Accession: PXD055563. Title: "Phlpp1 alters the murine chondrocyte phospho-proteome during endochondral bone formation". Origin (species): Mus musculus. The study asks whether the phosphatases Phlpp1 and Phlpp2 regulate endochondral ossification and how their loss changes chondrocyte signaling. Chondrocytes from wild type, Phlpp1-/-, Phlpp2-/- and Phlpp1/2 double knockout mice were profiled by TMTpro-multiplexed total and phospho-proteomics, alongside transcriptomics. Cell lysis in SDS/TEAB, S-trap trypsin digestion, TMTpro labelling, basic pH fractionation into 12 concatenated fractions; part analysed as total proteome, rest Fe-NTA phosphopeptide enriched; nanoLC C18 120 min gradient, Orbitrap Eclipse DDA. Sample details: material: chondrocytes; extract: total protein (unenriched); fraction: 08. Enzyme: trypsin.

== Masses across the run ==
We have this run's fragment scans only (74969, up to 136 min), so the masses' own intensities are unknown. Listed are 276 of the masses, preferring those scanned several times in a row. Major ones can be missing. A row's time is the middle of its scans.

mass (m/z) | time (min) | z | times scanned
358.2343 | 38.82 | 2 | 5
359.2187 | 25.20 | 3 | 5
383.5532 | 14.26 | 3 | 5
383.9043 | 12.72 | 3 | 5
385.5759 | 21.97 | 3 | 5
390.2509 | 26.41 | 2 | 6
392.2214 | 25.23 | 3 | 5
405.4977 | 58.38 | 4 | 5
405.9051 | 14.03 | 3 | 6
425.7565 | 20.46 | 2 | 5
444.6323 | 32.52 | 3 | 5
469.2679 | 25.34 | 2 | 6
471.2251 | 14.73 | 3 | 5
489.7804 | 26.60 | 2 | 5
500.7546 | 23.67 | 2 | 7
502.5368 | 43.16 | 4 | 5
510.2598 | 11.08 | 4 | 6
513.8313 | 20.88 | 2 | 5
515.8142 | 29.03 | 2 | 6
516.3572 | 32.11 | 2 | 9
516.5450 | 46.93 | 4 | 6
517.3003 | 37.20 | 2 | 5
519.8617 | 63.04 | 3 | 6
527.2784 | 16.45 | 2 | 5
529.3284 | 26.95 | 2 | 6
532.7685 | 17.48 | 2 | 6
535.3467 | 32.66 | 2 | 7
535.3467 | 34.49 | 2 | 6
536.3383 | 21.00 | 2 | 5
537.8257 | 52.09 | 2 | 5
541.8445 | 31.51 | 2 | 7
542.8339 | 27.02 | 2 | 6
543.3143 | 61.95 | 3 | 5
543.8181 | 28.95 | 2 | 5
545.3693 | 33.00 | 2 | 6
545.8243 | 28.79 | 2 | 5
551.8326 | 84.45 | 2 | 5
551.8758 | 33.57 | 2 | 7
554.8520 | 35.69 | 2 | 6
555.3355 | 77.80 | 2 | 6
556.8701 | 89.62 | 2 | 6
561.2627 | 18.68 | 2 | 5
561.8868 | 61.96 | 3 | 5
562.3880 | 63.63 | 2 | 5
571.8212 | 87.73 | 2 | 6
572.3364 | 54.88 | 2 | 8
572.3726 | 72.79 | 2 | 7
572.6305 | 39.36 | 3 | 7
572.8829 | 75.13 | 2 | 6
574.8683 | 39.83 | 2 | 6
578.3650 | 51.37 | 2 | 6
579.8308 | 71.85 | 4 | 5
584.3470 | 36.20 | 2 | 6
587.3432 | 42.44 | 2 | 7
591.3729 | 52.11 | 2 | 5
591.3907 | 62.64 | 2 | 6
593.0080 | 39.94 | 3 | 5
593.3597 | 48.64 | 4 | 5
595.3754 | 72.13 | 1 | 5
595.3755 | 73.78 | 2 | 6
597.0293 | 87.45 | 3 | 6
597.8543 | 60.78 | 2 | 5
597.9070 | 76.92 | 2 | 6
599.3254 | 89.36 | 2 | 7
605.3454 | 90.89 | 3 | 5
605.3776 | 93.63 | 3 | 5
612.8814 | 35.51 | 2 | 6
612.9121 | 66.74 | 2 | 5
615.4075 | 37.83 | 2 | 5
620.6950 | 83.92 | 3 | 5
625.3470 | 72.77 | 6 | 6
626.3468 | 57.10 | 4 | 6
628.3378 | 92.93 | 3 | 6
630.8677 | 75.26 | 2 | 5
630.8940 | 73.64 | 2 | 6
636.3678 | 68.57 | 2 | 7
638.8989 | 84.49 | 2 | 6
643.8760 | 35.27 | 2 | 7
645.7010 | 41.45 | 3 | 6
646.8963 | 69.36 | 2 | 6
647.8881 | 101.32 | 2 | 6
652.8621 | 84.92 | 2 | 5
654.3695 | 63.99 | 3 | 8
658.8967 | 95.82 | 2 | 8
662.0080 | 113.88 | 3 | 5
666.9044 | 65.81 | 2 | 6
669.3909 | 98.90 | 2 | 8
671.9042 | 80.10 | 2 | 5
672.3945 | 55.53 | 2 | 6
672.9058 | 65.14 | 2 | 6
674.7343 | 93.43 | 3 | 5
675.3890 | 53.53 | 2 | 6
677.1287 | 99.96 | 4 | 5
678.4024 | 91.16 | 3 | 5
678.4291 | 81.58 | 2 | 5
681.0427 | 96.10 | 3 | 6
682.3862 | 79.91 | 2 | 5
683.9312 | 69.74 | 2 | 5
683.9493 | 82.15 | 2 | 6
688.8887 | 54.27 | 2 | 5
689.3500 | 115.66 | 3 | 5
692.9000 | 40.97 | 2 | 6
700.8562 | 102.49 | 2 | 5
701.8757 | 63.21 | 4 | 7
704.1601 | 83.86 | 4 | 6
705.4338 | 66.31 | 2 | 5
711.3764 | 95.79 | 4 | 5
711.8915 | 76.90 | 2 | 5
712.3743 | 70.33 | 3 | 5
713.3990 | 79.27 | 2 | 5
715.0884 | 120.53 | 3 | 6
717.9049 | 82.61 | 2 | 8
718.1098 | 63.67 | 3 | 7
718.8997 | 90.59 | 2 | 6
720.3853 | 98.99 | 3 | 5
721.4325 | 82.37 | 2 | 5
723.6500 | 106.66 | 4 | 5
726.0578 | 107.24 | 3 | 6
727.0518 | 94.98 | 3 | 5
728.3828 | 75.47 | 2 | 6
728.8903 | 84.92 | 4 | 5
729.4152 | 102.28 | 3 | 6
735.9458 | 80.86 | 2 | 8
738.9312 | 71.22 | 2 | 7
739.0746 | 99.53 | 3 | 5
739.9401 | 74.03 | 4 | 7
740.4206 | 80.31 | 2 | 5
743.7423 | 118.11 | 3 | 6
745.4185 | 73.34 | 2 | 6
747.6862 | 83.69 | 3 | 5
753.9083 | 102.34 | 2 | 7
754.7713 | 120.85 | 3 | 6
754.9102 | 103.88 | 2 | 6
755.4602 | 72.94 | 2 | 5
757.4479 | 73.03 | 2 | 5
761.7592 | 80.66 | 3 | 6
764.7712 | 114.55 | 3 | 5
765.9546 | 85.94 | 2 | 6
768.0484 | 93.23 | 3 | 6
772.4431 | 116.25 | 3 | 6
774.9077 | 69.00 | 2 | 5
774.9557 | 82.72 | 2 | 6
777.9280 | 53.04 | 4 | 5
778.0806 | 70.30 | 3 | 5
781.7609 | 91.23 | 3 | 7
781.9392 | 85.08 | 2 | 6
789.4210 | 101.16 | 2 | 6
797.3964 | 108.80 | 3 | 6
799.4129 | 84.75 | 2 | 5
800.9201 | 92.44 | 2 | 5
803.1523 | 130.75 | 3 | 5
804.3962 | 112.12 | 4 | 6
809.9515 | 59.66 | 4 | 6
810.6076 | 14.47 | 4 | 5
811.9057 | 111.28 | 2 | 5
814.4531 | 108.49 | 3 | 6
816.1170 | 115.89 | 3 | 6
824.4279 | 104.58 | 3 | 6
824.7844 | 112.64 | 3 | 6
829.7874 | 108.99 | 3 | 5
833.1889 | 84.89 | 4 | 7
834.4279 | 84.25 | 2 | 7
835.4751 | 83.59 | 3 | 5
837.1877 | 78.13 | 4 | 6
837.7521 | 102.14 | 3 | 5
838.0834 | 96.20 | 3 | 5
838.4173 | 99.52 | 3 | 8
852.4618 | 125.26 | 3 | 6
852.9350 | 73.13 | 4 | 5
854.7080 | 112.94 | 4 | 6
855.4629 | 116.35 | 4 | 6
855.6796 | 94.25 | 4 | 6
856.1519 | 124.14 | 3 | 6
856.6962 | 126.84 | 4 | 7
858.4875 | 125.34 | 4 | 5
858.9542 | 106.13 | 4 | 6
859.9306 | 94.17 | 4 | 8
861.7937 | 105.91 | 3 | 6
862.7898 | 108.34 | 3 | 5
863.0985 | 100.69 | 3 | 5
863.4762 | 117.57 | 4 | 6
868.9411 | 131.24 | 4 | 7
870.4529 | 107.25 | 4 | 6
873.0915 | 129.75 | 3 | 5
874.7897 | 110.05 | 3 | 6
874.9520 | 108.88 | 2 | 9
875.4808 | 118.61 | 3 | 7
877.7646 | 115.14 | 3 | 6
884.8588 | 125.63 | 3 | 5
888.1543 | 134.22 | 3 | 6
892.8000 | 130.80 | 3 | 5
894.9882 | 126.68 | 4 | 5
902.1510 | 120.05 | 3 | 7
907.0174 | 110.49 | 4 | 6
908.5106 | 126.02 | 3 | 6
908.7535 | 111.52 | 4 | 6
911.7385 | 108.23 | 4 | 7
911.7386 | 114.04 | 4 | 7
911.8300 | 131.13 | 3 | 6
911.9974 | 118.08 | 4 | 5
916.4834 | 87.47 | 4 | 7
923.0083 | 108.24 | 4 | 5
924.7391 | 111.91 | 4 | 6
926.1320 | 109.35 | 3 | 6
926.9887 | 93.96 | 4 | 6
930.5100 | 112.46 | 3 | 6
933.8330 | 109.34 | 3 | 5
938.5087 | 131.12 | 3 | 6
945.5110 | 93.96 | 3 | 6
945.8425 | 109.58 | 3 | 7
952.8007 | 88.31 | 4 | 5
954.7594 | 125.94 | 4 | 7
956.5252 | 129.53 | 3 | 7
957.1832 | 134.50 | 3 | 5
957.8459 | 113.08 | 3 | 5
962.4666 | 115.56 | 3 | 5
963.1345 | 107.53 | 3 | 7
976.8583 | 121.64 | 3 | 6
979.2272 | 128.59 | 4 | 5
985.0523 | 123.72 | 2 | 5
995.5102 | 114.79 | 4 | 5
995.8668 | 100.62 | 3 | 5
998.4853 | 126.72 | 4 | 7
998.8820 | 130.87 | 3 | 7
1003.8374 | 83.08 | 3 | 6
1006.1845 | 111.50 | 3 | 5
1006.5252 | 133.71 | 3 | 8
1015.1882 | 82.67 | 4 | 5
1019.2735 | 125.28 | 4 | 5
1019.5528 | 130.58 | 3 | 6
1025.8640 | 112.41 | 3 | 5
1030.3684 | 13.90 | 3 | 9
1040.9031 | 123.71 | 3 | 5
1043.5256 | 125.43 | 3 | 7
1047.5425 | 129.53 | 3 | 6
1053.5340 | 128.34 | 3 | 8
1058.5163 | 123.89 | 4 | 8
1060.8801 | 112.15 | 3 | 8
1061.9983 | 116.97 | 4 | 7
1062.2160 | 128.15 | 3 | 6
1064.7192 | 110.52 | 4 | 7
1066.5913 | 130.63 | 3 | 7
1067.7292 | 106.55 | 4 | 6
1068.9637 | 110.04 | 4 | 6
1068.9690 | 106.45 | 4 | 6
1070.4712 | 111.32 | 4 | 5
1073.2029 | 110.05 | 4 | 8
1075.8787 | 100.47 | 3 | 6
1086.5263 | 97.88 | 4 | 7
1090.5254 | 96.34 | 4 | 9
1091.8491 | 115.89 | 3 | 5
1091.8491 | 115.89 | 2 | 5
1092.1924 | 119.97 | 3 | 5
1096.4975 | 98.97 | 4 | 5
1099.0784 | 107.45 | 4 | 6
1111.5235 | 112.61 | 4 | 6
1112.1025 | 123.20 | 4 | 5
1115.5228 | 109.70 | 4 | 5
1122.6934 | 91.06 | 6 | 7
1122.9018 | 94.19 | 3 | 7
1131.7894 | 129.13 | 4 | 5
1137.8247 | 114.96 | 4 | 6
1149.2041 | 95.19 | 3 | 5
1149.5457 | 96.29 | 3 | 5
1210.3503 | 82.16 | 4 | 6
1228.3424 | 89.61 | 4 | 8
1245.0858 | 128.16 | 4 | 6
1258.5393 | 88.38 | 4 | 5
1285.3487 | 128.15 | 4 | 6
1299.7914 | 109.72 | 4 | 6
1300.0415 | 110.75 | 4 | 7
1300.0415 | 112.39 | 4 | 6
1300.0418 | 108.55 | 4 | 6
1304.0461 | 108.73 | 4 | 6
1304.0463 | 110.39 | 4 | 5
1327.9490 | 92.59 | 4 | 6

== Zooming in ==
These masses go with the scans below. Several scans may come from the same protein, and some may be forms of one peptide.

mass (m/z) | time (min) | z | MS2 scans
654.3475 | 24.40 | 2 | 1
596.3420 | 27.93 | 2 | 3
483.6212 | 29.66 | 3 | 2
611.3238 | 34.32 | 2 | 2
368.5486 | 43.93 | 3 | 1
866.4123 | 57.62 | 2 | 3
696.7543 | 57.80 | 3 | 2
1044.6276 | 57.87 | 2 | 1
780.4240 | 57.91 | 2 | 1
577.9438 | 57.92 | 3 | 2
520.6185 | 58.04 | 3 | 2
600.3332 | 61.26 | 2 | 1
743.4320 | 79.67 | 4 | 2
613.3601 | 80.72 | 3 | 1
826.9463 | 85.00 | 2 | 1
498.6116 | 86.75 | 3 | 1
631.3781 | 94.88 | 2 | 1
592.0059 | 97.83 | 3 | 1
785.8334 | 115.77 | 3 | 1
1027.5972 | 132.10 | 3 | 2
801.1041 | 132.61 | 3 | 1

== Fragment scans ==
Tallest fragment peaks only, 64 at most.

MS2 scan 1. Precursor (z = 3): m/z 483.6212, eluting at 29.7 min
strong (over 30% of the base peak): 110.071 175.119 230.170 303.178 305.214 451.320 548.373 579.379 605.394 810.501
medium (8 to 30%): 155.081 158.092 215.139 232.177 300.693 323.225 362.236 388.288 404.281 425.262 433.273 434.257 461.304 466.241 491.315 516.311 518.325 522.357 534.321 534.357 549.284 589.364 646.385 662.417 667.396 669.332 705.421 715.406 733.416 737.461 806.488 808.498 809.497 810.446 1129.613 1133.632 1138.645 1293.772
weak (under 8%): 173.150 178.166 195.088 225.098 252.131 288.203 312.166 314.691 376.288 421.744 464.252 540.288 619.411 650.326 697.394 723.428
Interpreted peaks: immonium H (110.071); whole tag (305.214); b1 (362.236); y6-H2O^2 (421.744); y1 (451.320); b2 (461.304); b8^2 (464.252); b3 (518.325); y2 (522.357); y3 (579.379); b4 (589.364); b5 (646.385); a6 (705.421); b6-H2O (715.406); b6 (733.416)
Rank 1: [TMTpro]-GVGAGSHGAK[TMTpro]
Conf.: near certain
From: B-cell CLL/lymphoma 9-like protein (Bcl9l, Q67FY2)

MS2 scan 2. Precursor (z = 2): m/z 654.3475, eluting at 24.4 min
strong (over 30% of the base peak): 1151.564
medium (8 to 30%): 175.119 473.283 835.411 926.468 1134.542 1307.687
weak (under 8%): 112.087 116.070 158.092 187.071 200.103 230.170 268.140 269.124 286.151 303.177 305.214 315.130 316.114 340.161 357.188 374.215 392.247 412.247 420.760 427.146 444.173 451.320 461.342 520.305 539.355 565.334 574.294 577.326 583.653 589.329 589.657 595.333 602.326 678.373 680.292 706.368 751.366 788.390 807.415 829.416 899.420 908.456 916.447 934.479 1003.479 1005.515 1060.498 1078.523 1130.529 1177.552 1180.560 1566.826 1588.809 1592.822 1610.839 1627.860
Interpreted peaks: immonium R-NH3 (112.087); y1-NH3 (158.092); y1 (175.119); y2-NH3 (286.151); y2 (303.177); whole tag (305.214); internal QGE (315.130); internal GEE (316.114); y3-NH3 (357.188); y3 (374.215); b1 (392.247); internal QGEE (444.173); y4 (473.283); b2 (520.305); b3 (577.326); y5 (602.326); a4 (678.373); b4 (706.368); y7 (788.390); a5 (807.415); b5 (835.411); y8-NH3 (899.420); y8 (916.447); b6 (934.479); b7 (1005.515); precursor (1307.687)
Rank 1: [TMTpro]-SQGEEVAQR
Conf.: near certain
From: Lamin-B1 (Lmnb1, P14733)

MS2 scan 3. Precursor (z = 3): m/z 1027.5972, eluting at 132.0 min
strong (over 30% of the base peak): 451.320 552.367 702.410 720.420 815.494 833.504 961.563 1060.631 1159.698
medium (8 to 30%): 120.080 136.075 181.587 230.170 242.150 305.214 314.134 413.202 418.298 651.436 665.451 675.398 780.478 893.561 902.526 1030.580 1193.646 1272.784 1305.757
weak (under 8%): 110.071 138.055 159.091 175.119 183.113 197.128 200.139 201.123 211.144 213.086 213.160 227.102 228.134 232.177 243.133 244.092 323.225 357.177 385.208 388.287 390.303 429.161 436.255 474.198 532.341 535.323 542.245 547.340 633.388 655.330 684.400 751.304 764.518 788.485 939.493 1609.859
Interpreted peaks: internal SI-H2O (183.113); internal QV-CO (200.139); internal SI (201.123); internal VL (213.160); internal QV (228.134); internal IQ (242.150); internal LE (243.133); whole tag (305.214); internal PTD (314.134); a1 (390.303); internal PTDV (413.202); b1 (418.298); y1 (451.320); b2 (532.341); y2 (552.367); b3 (633.388); y3 (651.436); internal PTDVLE (655.330); b4-H2O (702.410); b4 (720.420); y4 (780.478); b5-H2O (815.494); b5 (833.504); y5 (893.561); b6 (961.563); b7 (1060.631); b8 (1159.698); b9 (1272.784); y9 (1305.757)
Rank 1: [TMTpro]-LNTSIQVVLLSATMPTDVLEVTK[TMTpro]
Conf.: near certain
From: Eukaryotic initiation factor 4A-II (Eif4a2, P10630)
Probable co-eluting peptide: [TMTpro]-LEQLNQYPDFNNYLIFVLTK[TMTpro] (3+), giving b2 (547.340); y3 (665.451); b3 (675.398); y4 (764.518); b4 (788.485); b5 (902.526); b6 (1030.580); b7 (1193.646)

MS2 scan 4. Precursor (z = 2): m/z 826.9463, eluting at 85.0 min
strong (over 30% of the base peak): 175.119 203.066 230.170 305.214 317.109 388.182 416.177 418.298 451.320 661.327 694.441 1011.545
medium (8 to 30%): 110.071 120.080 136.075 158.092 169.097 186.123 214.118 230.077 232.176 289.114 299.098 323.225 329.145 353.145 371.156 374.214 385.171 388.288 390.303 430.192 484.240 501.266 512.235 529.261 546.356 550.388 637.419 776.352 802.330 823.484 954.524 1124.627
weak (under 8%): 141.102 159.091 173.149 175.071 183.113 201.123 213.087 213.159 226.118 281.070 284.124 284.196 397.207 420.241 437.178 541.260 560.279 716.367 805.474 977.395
Interpreted peaks: a2 (175.071); b2 (203.066); internal LLG (284.196); a3 (289.114); b3-H2O (299.098); whole tag (305.214); b3 (317.109); internal DNV (329.145); a4 (388.182); b4 (416.177); y1 (451.320); a5 (501.266); b5-NH3 (512.235); b5 (529.261); y2 (550.388); y3 (637.419); y4 (694.441); y5-H2O (805.474); y5 (823.484); y6 (954.524); y7 (1011.545); y8 (1124.627)
Rank 1: SDNVLLGMEGSVK[TMTpro]
Conf.: near certain
From: Serine/threonine-protein kinase PAK 2 (Pak2, Q8CIN4)

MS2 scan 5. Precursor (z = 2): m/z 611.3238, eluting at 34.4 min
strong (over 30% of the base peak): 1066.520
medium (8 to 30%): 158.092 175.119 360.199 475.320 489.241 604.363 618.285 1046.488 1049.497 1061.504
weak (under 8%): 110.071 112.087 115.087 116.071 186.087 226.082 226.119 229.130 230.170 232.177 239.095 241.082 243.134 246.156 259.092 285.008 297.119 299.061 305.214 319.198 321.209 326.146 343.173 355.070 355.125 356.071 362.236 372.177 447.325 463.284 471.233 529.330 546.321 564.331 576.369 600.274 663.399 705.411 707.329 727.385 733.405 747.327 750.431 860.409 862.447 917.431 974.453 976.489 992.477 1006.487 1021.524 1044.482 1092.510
Interpreted peaks: immonium R-NH3 (112.087); y1-NH3 (158.092); y1 (175.119); y2-NH3 (229.130); y2 (246.156); whole tag (305.214); y3-NH3 (343.173); y3 (360.199); b1 (362.236); internal LEE (372.177); a2 (447.325); y4-H2O (471.233); b2 (475.320); y4 (489.241); a3 (576.369); y5-H2O (600.274); b3 (604.363); y5 (618.285); a4 (705.411); b4 (733.405); y6 (747.327); y7 (860.409); b5 (862.447); b6 (976.489)
Rank 1: [TMTpro]-GLEEENAR
Conf.: near certain
From: Pre-B-cell leukemia transcription factor-interacting protein 1 (Pbxip1, Q3TVI8)
Probable co-eluting peptide: [TMTpro]-SATVSPQQPQAQQR (3+), giving b2 (463.284); b3 (564.331); b4 (663.399); y6 (727.385); b5 (750.431)

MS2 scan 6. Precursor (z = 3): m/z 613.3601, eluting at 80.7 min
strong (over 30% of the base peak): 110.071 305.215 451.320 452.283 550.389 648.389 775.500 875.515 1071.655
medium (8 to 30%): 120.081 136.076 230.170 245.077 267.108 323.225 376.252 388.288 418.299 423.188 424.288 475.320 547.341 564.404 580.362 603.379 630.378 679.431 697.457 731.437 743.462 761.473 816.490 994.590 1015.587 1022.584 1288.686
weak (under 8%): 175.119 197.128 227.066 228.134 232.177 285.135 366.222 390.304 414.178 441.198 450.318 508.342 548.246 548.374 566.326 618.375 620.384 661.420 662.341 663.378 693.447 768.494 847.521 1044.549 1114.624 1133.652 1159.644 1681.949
Interpreted peaks: immonium H (110.071); immonium F (120.081); internal IN (228.134); internal HE (267.108); internal FH (285.135); whole tag (305.215); a1 (390.304); internal FHE (414.178); b1 (418.299); y1 (451.320); b2 (547.341); y2 (550.389); b3-H2O (630.378); b3 (648.389); y3-H2O (661.420); y3 (679.431); b4-H2O (743.462); b4 (761.473); y4 (816.490); a5 (847.521); b5 (875.515); a6 (994.590); b6 (1022.584); b7 (1159.644); b8 (1288.686)
Rank 1: [TMTpro]-IETINFHEVK[TMTpro]
Conf.: near certain
From: Cleavage and polyadenylation specificity factor subunit 3 (Cpsf3, Q9QXK7)

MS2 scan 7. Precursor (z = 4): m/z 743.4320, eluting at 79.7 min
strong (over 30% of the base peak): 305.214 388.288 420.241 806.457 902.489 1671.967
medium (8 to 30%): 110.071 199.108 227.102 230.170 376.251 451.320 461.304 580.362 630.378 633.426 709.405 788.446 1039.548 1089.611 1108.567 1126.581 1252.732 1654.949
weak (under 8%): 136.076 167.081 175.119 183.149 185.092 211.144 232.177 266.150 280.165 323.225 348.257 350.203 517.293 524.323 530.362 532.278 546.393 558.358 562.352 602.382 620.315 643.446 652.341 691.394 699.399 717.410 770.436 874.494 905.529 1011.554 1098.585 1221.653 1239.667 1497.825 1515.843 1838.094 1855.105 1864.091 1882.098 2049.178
Interpreted peaks: immonium H (110.071); internal PS-H2O (167.081); internal PL-CO (183.149); internal PS (185.092); internal PE-CO (199.108); internal PL (211.144); internal PE (227.102); whole tag (305.214); b1 (420.241); y1 (451.320); b2 (517.293); internal K[TMTpro]P (530.362); internal LK[TMTpro] (546.393); y2-H2O (562.352); y2 (580.362); a3 (602.382); internal PLSANH (620.315); b3 (630.378); internal SLK[TMTpro] (633.426); internal LK[TMTpro]P (643.446); y3-H2O (691.394); b4-H2O (699.399); y3 (709.405); b4 (717.410); b5-H2O (770.436); b5 (788.446); y4 (806.457); a6 (874.494); b6 (902.489); y5 (905.529); a7 (1011.554); b7 (1039.548); y7 (1089.611); a8 (1098.585); b8-H2O (1108.567); b8 (1126.581); b9-H2O (1221.653); b9 (1239.667); b10-NH3 (1654.949); b10 (1671.967); b12-H2O (1864.091); b12 (1882.098); b14-NH3 (2049.178)
Rank 1: [TMTpro]-DPLSANHSLK[TMTpro]PLPSVPEEK[TMTpro]
Conf.: near certain
From: Serine/threonine-protein kinase PAK 2 (Pak2, Q8CIN4)

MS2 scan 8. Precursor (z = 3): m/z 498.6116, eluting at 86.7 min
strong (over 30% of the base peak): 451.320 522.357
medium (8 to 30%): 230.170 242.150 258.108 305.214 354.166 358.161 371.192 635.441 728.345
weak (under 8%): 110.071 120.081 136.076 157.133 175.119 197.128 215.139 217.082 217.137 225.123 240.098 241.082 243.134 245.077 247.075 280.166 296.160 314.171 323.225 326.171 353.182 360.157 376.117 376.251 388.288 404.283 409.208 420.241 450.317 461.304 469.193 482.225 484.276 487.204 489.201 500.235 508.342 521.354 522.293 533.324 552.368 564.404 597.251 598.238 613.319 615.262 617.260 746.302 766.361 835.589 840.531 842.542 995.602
Interpreted peaks: internal EL-CO (215.139); internal ED-CO (217.082); b2-NH3 (225.123); internal QE-H2O (240.098); b2 (242.150); internal EL (243.134); internal ED (245.077); internal DM (247.075); internal QE (258.108); whole tag (305.214); b3-H2O (353.182); b3-NH3 (354.166); internal LED (358.161); internal DML (360.157); b3 (371.192); internal EDM (376.117); y1 (451.320); b4 (484.276); internal ELED (487.204); internal LEDM (489.201); internal QELE (500.235); y2 (522.357); b5 (613.319); y3 (635.441); b6 (728.345)
Rank 1: IQELEDMLAK[TMTpro]
Conf.: near certain
From: Lamin-B1 (Lmnb1, P14733)

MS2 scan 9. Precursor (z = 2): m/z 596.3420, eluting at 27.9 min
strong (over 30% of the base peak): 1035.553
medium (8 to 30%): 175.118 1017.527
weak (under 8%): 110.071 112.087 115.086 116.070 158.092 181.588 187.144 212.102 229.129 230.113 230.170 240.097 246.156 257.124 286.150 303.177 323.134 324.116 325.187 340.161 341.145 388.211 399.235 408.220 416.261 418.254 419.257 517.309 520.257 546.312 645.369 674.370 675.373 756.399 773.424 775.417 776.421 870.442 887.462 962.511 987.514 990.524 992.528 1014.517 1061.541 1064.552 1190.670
Interpreted peaks: immonium R-NH3 (112.087); y1-NH3 (158.092); y1 (175.118); y2-NH3 (229.129); y2 (246.156); y3-NH3 (286.150); y3 (303.177); y4-NH3 (399.235); y4 (416.261); b1 (419.257); y5 (517.309); y6 (645.369); b3 (675.373); y7-NH3 (756.399); y7 (773.424); b4 (776.421)
Rank 1: [TMTpro]-NQQTIGAR
Conf.: near certain
From: eIF5-mimic protein 2 (Bzw1, Q9CQC6)

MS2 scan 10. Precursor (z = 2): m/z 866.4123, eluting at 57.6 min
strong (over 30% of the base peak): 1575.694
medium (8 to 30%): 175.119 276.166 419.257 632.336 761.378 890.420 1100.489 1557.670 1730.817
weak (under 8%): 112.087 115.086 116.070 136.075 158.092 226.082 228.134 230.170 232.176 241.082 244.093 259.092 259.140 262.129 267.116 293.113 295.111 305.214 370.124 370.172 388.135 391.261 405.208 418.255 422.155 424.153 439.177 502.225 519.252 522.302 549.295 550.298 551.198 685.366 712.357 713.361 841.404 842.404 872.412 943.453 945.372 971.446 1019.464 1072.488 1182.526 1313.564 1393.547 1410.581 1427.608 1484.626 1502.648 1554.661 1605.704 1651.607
Interpreted peaks: immonium R-NH3 (112.087); immonium Y (136.075); y1-NH3 (158.092); y1 (175.119); internal NE-H2O (226.082); internal IN (228.134); internal EE-H2O (241.082); internal NE (244.093); internal EE (259.092); y2-NH3 (259.140); internal MY-CO (267.116); y2 (276.166); internal YE (293.113); internal MY (295.111); whole tag (305.214); internal EEE-H2O (370.124); internal EEE (388.135); a1 (391.261); y3 (405.208); b1 (419.257); internal YEE (422.155); internal MYE (424.153); y4-NH3 (502.225); y4 (519.252); a2 (522.302); b2 (550.298); internal YEEE (551.198); y5 (632.336); a3 (685.366); b3 (713.361); y6 (761.378); b4 (842.404); y7-H2O (872.412); y7 (890.420); a5 (943.453); b5 (971.446); y8 (1019.464); a6 (1072.488); b6 (1100.489); y9 (1182.526); y10 (1313.564)
Rank 1: [TMTpro]-NMYEEEINETR
Conf.: near certain
From: Lamin-B1 (Lmnb1, P14733)

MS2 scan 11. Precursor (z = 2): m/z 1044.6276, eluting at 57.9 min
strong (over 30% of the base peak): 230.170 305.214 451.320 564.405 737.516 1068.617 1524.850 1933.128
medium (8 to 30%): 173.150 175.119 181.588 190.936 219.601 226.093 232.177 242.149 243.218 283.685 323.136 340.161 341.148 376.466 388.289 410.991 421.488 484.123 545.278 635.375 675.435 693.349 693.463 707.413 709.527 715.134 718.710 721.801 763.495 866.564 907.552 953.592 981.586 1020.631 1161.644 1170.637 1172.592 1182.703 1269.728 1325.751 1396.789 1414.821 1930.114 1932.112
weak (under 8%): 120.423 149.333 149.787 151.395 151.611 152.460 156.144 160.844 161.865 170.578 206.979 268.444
Interpreted peaks: internal QI (242.149); whole tag (305.214); y1 (451.320); y2 (564.405); y3-NH3 (675.435); a1 (709.527); b1 (737.516); y4 (763.495); b2 (866.564); y6 (907.552); b3 (953.592); y7 (1020.631); b4 (1068.617); b7 (1325.751); b8 (1396.789); b9 (1524.850)
Rank 1: [TMTpro]-K[TMTpro]ESDLSGAQIK[TMTpro]
Conf.: near certain
From: Lamin-B1 (Lmnb1, P14733)

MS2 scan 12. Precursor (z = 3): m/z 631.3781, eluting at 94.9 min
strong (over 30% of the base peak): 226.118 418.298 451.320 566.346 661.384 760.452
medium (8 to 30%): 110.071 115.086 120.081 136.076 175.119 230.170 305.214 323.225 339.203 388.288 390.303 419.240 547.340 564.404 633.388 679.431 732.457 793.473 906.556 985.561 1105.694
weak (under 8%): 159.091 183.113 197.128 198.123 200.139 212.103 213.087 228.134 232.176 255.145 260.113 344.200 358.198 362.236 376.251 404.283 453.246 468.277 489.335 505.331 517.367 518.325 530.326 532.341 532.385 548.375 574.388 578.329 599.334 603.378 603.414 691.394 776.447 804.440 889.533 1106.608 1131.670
Interpreted peaks: internal VP (197.128); internal PQ-CO (198.123); internal LN-CO (200.139); internal PQ (226.118); internal LN (228.134); whole tag (305.214); internal PQL (339.203); a1 (390.303); b1 (418.298); y1 (451.320); internal PQLN (453.246); b2 (547.340); y2 (566.346); a3 (633.388); b3 (661.384); y3 (679.431); a4 (732.457); b4 (760.452); y4-NH3 (776.447); y4 (793.473); y5-NH3 (889.533); y5 (906.556); b6 (985.561); y7 (1131.670)
Rank 1: [TMTpro]-LENVPQLNLDK[TMTpro] as its M+1 isotope
Conf.: near certain
From: Poly(ADP-ribose) glycohydrolase (Parg, O88622)

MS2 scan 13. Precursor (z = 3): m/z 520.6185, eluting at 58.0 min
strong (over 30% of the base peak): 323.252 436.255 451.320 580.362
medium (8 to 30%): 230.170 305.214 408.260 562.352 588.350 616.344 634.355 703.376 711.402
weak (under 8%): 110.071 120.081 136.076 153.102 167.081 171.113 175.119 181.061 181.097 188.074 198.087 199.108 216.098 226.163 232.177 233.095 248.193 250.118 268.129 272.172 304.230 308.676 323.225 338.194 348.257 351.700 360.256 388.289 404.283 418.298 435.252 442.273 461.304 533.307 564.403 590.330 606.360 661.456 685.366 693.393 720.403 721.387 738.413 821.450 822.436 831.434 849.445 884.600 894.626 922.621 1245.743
Interpreted peaks: internal PT-CO (171.113); internal PT-H2O (181.097); internal SQ-H2O (198.087); internal PT (199.108); internal SQ (216.098); y1^2 (226.163); whole tag (305.214); a1 (408.260); b1 (436.255); y1 (451.320); b2 (533.307); y2-H2O (562.352); y2 (580.362); a3 (606.360); b3-H2O (616.344); b3 (634.355); y3-H2O (693.393); b4-H2O (703.376); y3 (711.402); b4 (721.387); y4-H2O (821.450); y4-NH3 (822.436); b5-H2O (831.434); b5 (849.445)
Rank 1: [TMTpro]-MPTSQMEK[TMTpro]
Conf.: near certain
From: Growth factor receptor-bound protein 10 (Grb10, Q60760)

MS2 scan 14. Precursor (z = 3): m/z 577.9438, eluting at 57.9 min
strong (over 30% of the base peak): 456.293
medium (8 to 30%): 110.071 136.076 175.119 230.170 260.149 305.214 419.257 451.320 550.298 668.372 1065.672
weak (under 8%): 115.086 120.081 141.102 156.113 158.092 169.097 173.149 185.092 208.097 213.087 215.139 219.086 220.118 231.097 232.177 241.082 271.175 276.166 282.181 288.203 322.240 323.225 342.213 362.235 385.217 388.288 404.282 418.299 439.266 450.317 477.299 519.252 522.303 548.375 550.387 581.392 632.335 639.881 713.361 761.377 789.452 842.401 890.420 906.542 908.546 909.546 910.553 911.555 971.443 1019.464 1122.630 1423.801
The same neutral mass as scan 10, in a different charge state and at about the same time. Shared peaks include that scan's b5, y1, y2, y4, y5, y6, y7 and y8.
Interpreted peaks: immonium Y (136.076); y1-NH3 (158.092); y1 (175.119); y2 (276.166); whole tag (305.214); b1 (419.257); y4 (519.252); a2 (522.303); b2 (550.298); y5 (632.335); b3 (713.361); y6 (761.377); b4 (842.401); y7 (890.420); b5 (971.443); y8 (1019.464)
Rank 1: [TMTpro]-NMYEEEINETR
Conf.: near certain
From: Lamin-B1 (Lmnb1, P14733)

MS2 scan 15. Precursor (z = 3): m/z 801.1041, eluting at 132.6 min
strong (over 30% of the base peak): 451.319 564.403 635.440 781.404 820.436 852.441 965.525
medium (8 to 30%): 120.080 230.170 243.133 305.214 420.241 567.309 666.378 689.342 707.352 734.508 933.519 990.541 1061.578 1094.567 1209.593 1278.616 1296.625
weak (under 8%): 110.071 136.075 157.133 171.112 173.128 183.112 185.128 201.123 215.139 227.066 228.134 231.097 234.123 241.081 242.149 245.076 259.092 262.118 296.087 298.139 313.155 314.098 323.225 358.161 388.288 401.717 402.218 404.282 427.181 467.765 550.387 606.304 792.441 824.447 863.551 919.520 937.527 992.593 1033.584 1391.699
Interpreted peaks: immonium F (120.080); internal AL-CO (157.133); internal VA (171.112); internal SL-CO (173.128); internal SL-H2O (183.112); internal AL (185.128); internal SL (201.123); internal LE-CO (215.139); internal ED-H2O (227.066); internal EE-CO (231.097); internal EE-H2O (241.081); internal LE (243.133); internal ED (245.076); internal EE (259.092); whole tag (305.214); internal LED (358.161); b1 (420.241); y1 (451.319); y2 (564.403); b2 (567.309); y3 (635.440); b3 (666.378); y4 (734.508); b4 (781.404); a5 (824.447); b5 (852.441); y5 (863.551); a6 (937.527); b6 (965.525); y6 (992.593); b7 (1094.567); b8 (1209.593); b9-H2O (1278.616); b9 (1296.625); b10-H2O (1391.699)
Rank 1: [TMTpro]-DFVDALEDSLEEVALK[TMTpro]
Conf.: near certain
From: Pre-B-cell leukemia transcription factor-interacting protein 1 (Pbxip1, Q3TVI8)

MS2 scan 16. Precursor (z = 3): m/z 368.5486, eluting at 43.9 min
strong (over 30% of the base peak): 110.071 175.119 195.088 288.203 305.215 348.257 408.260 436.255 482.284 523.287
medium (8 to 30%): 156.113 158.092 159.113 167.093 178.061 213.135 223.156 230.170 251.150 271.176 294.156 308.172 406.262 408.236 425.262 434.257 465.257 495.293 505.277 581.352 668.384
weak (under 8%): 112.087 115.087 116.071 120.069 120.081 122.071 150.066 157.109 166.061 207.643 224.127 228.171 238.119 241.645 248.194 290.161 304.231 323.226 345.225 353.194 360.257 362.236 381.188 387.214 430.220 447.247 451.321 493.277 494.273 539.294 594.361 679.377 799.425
Interpreted peaks: immonium H (110.071); immonium R-NH3 (112.087); y1-H2O (157.109); y1-NH3 (158.092); internal GH-CO (167.093); y1 (175.119); internal GH (195.088); y3^2 (213.135); internal HL-CO (223.156); y4^2 (241.645); internal HL (251.150); y2-NH3 (271.176); y2 (288.203); internal VGH (294.156); whole tag (305.215); internal GHL (308.172); internal SVGH (381.188); y3-NH3 (408.236); a1 (408.260); y3 (425.262); b1 (436.255); y4 (482.284); a2 (495.293); b2-H2O (505.277); b2 (523.287); y5 (581.352); a3 (594.361); y6 (668.384); b4 (679.377)
Rank 1: [TMTpro]-MSVGHLR
Conf.: near certain
From: Protein jagunal homolog 1 (Jagn1, Q5XKN4)

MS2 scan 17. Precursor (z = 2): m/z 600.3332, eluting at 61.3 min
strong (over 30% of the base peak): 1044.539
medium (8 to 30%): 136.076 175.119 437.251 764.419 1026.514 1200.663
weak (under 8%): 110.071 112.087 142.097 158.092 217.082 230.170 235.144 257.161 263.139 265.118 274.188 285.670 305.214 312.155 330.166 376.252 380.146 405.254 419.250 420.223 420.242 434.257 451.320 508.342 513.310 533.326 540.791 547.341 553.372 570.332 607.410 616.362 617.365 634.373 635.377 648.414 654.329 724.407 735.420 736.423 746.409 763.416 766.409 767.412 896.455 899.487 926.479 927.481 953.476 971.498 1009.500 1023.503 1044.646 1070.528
Interpreted peaks: immonium R-NH3 (112.087); immonium Y (136.076); y1-NH3 (158.092); y1 (175.119); y2-NH3 (257.161); y2 (274.188); whole tag (305.214); internal LSE-H2O (312.155); internal LSE (330.166); internal SEY (380.146); y3-NH3 (420.223); b1 (434.257); y3 (437.251); b2 (547.341); b3-H2O (616.362); b3 (634.373); a4 (735.420); b4 (763.416); y6 (766.409); b5 (926.479)
Rank 1: [TMTpro]-ELSEYVR
Conf.: near certain
From: eIF5-mimic protein 2 (Bzw1, Q9CQC6)

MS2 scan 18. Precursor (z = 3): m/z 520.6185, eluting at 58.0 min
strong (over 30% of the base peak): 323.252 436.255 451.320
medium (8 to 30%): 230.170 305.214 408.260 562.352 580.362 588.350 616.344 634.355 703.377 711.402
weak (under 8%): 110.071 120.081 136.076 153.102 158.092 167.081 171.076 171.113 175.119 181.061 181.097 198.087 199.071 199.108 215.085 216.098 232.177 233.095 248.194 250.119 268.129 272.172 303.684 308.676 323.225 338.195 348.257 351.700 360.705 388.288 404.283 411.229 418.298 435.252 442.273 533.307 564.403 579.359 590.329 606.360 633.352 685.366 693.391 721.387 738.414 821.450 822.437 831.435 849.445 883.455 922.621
The same precursor as scan 13 and at about the same time. Shared peaks include scan 13's b1, b2, b3, b4, b5, y1, y2 and y3.
Interpreted peaks: internal PT-CO (171.113); internal PT-H2O (181.097); internal SQ-H2O (198.087); internal PT (199.108); internal SQ (216.098); whole tag (305.214); a1 (408.260); y4-H2O^2 (411.229); b1 (436.255); y1 (451.320); b2 (533.307); y2-H2O (562.352); y2 (580.362); a3 (606.360); b3-H2O (616.344); b3 (634.355); y3-H2O (693.391); b4-H2O (703.377); y3 (711.402); b4 (721.387); y4-H2O (821.450); y4-NH3 (822.437); b5-H2O (831.435); b5 (849.445)
Rank 1: [TMTpro]-MPTSQMEK[TMTpro]
Conf.: near certain
From: Growth factor receptor-bound protein 10 (Grb10, Q60760)

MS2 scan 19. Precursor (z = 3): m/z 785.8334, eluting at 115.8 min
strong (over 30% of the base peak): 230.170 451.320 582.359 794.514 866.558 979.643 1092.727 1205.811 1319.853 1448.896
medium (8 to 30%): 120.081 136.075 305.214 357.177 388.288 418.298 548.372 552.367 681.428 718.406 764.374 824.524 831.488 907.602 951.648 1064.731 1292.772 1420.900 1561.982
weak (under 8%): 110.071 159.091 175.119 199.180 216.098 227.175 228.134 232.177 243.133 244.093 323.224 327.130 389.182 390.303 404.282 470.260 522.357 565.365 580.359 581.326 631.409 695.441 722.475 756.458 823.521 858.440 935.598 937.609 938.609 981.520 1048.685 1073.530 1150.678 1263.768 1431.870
Interpreted peaks: internal LI-CO (199.180); internal NE-CO (216.098); internal LI (227.175); internal IN (228.134); internal EL (243.133); internal NE (244.093); whole tag (305.214); internal INE (357.177); y1 (451.320); internal IINE (470.260); y2 (582.359); y3 (681.428); y4 (794.514); b2 (866.558); y5 (907.602); a3 (951.648); b3 (979.643); a4 (1064.731); b4 (1092.727); y7 (1150.678); b5 (1205.811); y8 (1263.768); b6 (1319.853); a7 (1420.900); b7-NH3 (1431.870); b7 (1448.896); b8 (1561.982)
Rank 1: [TMTpro]-K[TMTpro]ELIINEILVMK[TMTpro]
Conf.: near certain
From: Serine/threonine-protein kinase PAK 2 (Pak2, Q8CIN4)

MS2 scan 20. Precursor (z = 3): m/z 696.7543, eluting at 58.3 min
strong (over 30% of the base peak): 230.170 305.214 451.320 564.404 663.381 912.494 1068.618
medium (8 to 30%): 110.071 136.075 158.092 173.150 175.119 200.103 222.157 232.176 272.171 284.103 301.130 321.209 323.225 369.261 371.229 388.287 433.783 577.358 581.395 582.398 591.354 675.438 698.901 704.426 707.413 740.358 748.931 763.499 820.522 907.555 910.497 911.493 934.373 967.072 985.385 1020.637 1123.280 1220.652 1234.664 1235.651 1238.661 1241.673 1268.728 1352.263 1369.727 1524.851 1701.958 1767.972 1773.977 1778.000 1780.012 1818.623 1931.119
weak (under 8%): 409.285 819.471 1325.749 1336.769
The same neutral mass as scan 11, in a different charge state and at about the same time. The peaks in common include that scan's b4, b7, b9, y1, y2, y4, y6 and y7.
Interpreted peaks: whole tag (305.214); b1^2 (369.261); b2^2 (433.783); y1 (451.320); y2 (564.404); b5^2 (591.354); b7^2 (663.381); y3-NH3 (675.438); b8^2 (698.901); y4 (763.499); b10^2 (819.471); y5 (820.522); y6 (907.555); y7 (1020.637); b4 (1068.618); b6 (1268.728); b7 (1325.749); b9 (1524.851)
Rank 1: [TMTpro]-K[TMTpro]ESDLSGAQIK[TMTpro]
Conf.: near certain
From: Lamin-B1 (Lmnb1, P14733)

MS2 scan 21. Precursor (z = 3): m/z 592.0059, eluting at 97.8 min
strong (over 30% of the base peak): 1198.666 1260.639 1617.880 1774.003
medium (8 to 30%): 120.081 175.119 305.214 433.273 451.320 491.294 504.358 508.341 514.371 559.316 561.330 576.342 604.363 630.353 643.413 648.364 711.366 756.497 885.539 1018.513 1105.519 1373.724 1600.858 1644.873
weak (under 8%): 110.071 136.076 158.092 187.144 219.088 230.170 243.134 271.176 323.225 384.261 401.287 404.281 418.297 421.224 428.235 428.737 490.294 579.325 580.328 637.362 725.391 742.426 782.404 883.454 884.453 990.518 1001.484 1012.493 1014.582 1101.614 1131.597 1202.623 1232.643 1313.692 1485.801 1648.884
Interpreted peaks: y1-NH3 (158.092); y1 (175.119); y2-NH3 (271.176); whole tag (305.214); y3-NH3 (384.261); y3 (401.287); y4 (514.371); b2-NH3 (559.316); b2 (576.342); y5 (643.413); y6 (756.497); y7 (885.539); a6 (990.518); b6-NH3 (1001.484); y8 (1014.582); b6 (1018.513); y9 (1101.614); b7 (1131.597); y10 (1198.666); a8 (1232.643); b8 (1260.639); y11 (1313.692); b9 (1373.724); precursor (1774.003)
Rank 1: [TMTpro]-RDPSEEIEILLR
Conf.: near certain
From: Ribosomal protein S6 kinase alpha-1 (Rps6ka1, P18653) (or a close relative)

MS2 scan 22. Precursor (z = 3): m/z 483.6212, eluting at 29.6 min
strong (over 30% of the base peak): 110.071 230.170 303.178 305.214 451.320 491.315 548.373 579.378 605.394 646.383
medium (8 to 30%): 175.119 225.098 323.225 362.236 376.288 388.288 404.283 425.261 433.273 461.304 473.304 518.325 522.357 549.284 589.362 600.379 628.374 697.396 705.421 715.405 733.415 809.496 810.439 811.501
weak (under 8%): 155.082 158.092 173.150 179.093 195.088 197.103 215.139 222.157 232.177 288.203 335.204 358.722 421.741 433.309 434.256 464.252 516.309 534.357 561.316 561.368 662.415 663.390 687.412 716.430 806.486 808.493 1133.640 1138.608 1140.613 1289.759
Same precursor as scan 1 and at about the same time. Recurring here: that scan's b3, b4, b5, b6, b8^2, y1, y2 and y3.
Interpreted peaks: immonium H (110.071); internal HG (195.088); internal SH-CO (197.103); internal SH (225.098); whole tag (305.214); y4^2 (358.722); b1 (362.236); y6-H2O^2 (421.741); a2 (433.309); y1 (451.320); b2 (461.304); b8^2 (464.252); b3 (518.325); y2 (522.357); y3-H2O (561.368); y3 (579.378); b4 (589.362); b5-H2O (628.374); b5 (646.383); a6 (705.421); b6-H2O (715.405); y4 (716.430); b6 (733.415)
Rank 1: [TMTpro]-GVGAGSHGAK[TMTpro]
Conf.: near certain
From: B-cell CLL/lymphoma 9-like protein (Bcl9l, Q67FY2)

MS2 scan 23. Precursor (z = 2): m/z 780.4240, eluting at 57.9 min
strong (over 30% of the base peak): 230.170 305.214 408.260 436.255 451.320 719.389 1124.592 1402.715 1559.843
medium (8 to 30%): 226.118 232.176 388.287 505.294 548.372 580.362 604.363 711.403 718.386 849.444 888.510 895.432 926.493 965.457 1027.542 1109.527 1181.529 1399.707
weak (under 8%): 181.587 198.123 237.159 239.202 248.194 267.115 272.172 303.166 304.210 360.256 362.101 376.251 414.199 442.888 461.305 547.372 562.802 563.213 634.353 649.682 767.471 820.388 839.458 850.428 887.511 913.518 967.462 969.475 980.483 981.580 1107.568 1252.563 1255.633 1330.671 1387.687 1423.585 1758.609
The same neutral mass as scan 13, in a different charge state and at about the same time. Shared peaks include scan 13's b1, b3, b5, y1, y2 and y3.
Interpreted peaks: whole tag (305.214); a1 (408.260); internal PTSQ (414.199); b1 (436.255); y1 (451.320); y7^2 (562.802); y2 (580.362); b3 (634.353); y3 (711.403); y4 (839.458); b5 (849.444); y5 (926.493); b6 (980.483); y6 (1027.542); y7-NH3 (1107.568); b7 (1109.527); y7 (1124.592); precursor (1559.843)
Rank 1: [TMTpro]-MPTSQMEK[TMTpro]
Conf.: near certain
From: Growth factor receptor-bound protein 10 (Grb10, Q60760)
Probable co-eluting peptide: [TMTpro]-AEVDMDTDAPQVSHK[TMTpro]PGGEPK[TMTpro] (4+), giving b2 (505.294); y2 (548.372); b3 (604.363); b4 (719.389); b5 (850.428); y6 (888.510); b6 (965.457); b8 (1181.529); b9 (1252.563)

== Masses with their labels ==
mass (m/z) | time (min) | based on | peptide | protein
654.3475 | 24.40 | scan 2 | [TMTpro]-SQGEEVAQR | Lmnb1
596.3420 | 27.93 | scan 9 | [TMTpro]-NQQTIGAR | Bzw1
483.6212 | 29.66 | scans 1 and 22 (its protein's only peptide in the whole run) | [TMTpro]-GVGAGSHGAK[TMTpro] | Bcl9l (rests on one peptide)
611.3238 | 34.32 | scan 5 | [TMTpro]-GLEEENAR | Pbxip1
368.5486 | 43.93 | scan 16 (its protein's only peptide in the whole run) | [TMTpro]-MSVGHLR | Jagn1 (rests on one peptide)
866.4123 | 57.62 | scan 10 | [TMTpro]-NMYEEEINETR | Lmnb1
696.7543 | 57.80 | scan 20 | [TMTpro]-K[TMTpro]ESDLSGAQIK[TMTpro] | Lmnb1
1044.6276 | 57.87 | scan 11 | [TMTpro]-K[TMTpro]ESDLSGAQIK[TMTpro] | Lmnb1
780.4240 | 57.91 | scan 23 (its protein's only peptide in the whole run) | [TMTpro]-MPTSQMEK[TMTpro] | Grb10 (rests on one peptide)
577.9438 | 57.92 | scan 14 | [TMTpro]-NMYEEEINETR | Lmnb1
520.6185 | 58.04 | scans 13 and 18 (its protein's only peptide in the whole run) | [TMTpro]-MPTSQMEK[TMTpro] | Grb10 (rests on one peptide)
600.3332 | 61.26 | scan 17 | [TMTpro]-ELSEYVR | Bzw1
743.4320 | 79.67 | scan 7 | [TMTpro]-DPLSANHSLK[TMTpro]PLPSVPEEK[TMTpro] | Pak2
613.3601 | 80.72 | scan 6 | [TMTpro]-IETINFHEVK[TMTpro] | Cpsf3
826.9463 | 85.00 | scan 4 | SDNVLLGMEGSVK[TMTpro] | Pak2
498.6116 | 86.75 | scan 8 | IQELEDMLAK[TMTpro] | Lmnb1
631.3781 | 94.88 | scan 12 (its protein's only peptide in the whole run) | [TMTpro]-LENVPQLNLDK[TMTpro] as its M+1 isotope | Parg (rests on one peptide)
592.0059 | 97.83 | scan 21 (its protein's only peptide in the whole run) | [TMTpro]-RDPSEEIEILLR | Rps6ka1 (or a close relative) (rests on one peptide)
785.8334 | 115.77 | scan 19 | [TMTpro]-K[TMTpro]ELIINEILVMK[TMTpro] | Pak2
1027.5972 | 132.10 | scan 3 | [TMTpro]-LNTSIQVVLLSATMPTDVLEVTK[TMTpro] | Eif4a2
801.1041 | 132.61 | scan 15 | [TMTpro]-DFVDALEDSLEEVALK[TMTpro] | Pbxip1

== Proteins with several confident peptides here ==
- Scans 2, 8, 10, 11, 14 and 20: 4 peptides of Lamin-B1 (Lmnb1, P14733). These scans cover residues 125-135, 211-221, 322-331 and 535-543 of its 588 residues.
- Scans 4, 7 and 19: 3 peptides of Serine/threonine-protein kinase PAK 2 (Pak2, Q8CIN4). These scans cover residues 29-47, 288-299 and 371-383 of its 524 residues.
- Scans 5 and 15: 2 peptides of Pre-B-cell leukemia transcription factor-interacting protein 1 (Pbxip1, Q3TVI8). These scans cover residues 305-312 and 654-669 of its 727 residues.
- Scans 9 and 17: 2 peptides of eIF5-mimic protein 2 (Bzw1, Q9CQC6). These scans cover residues 240-254 of its 419 residues.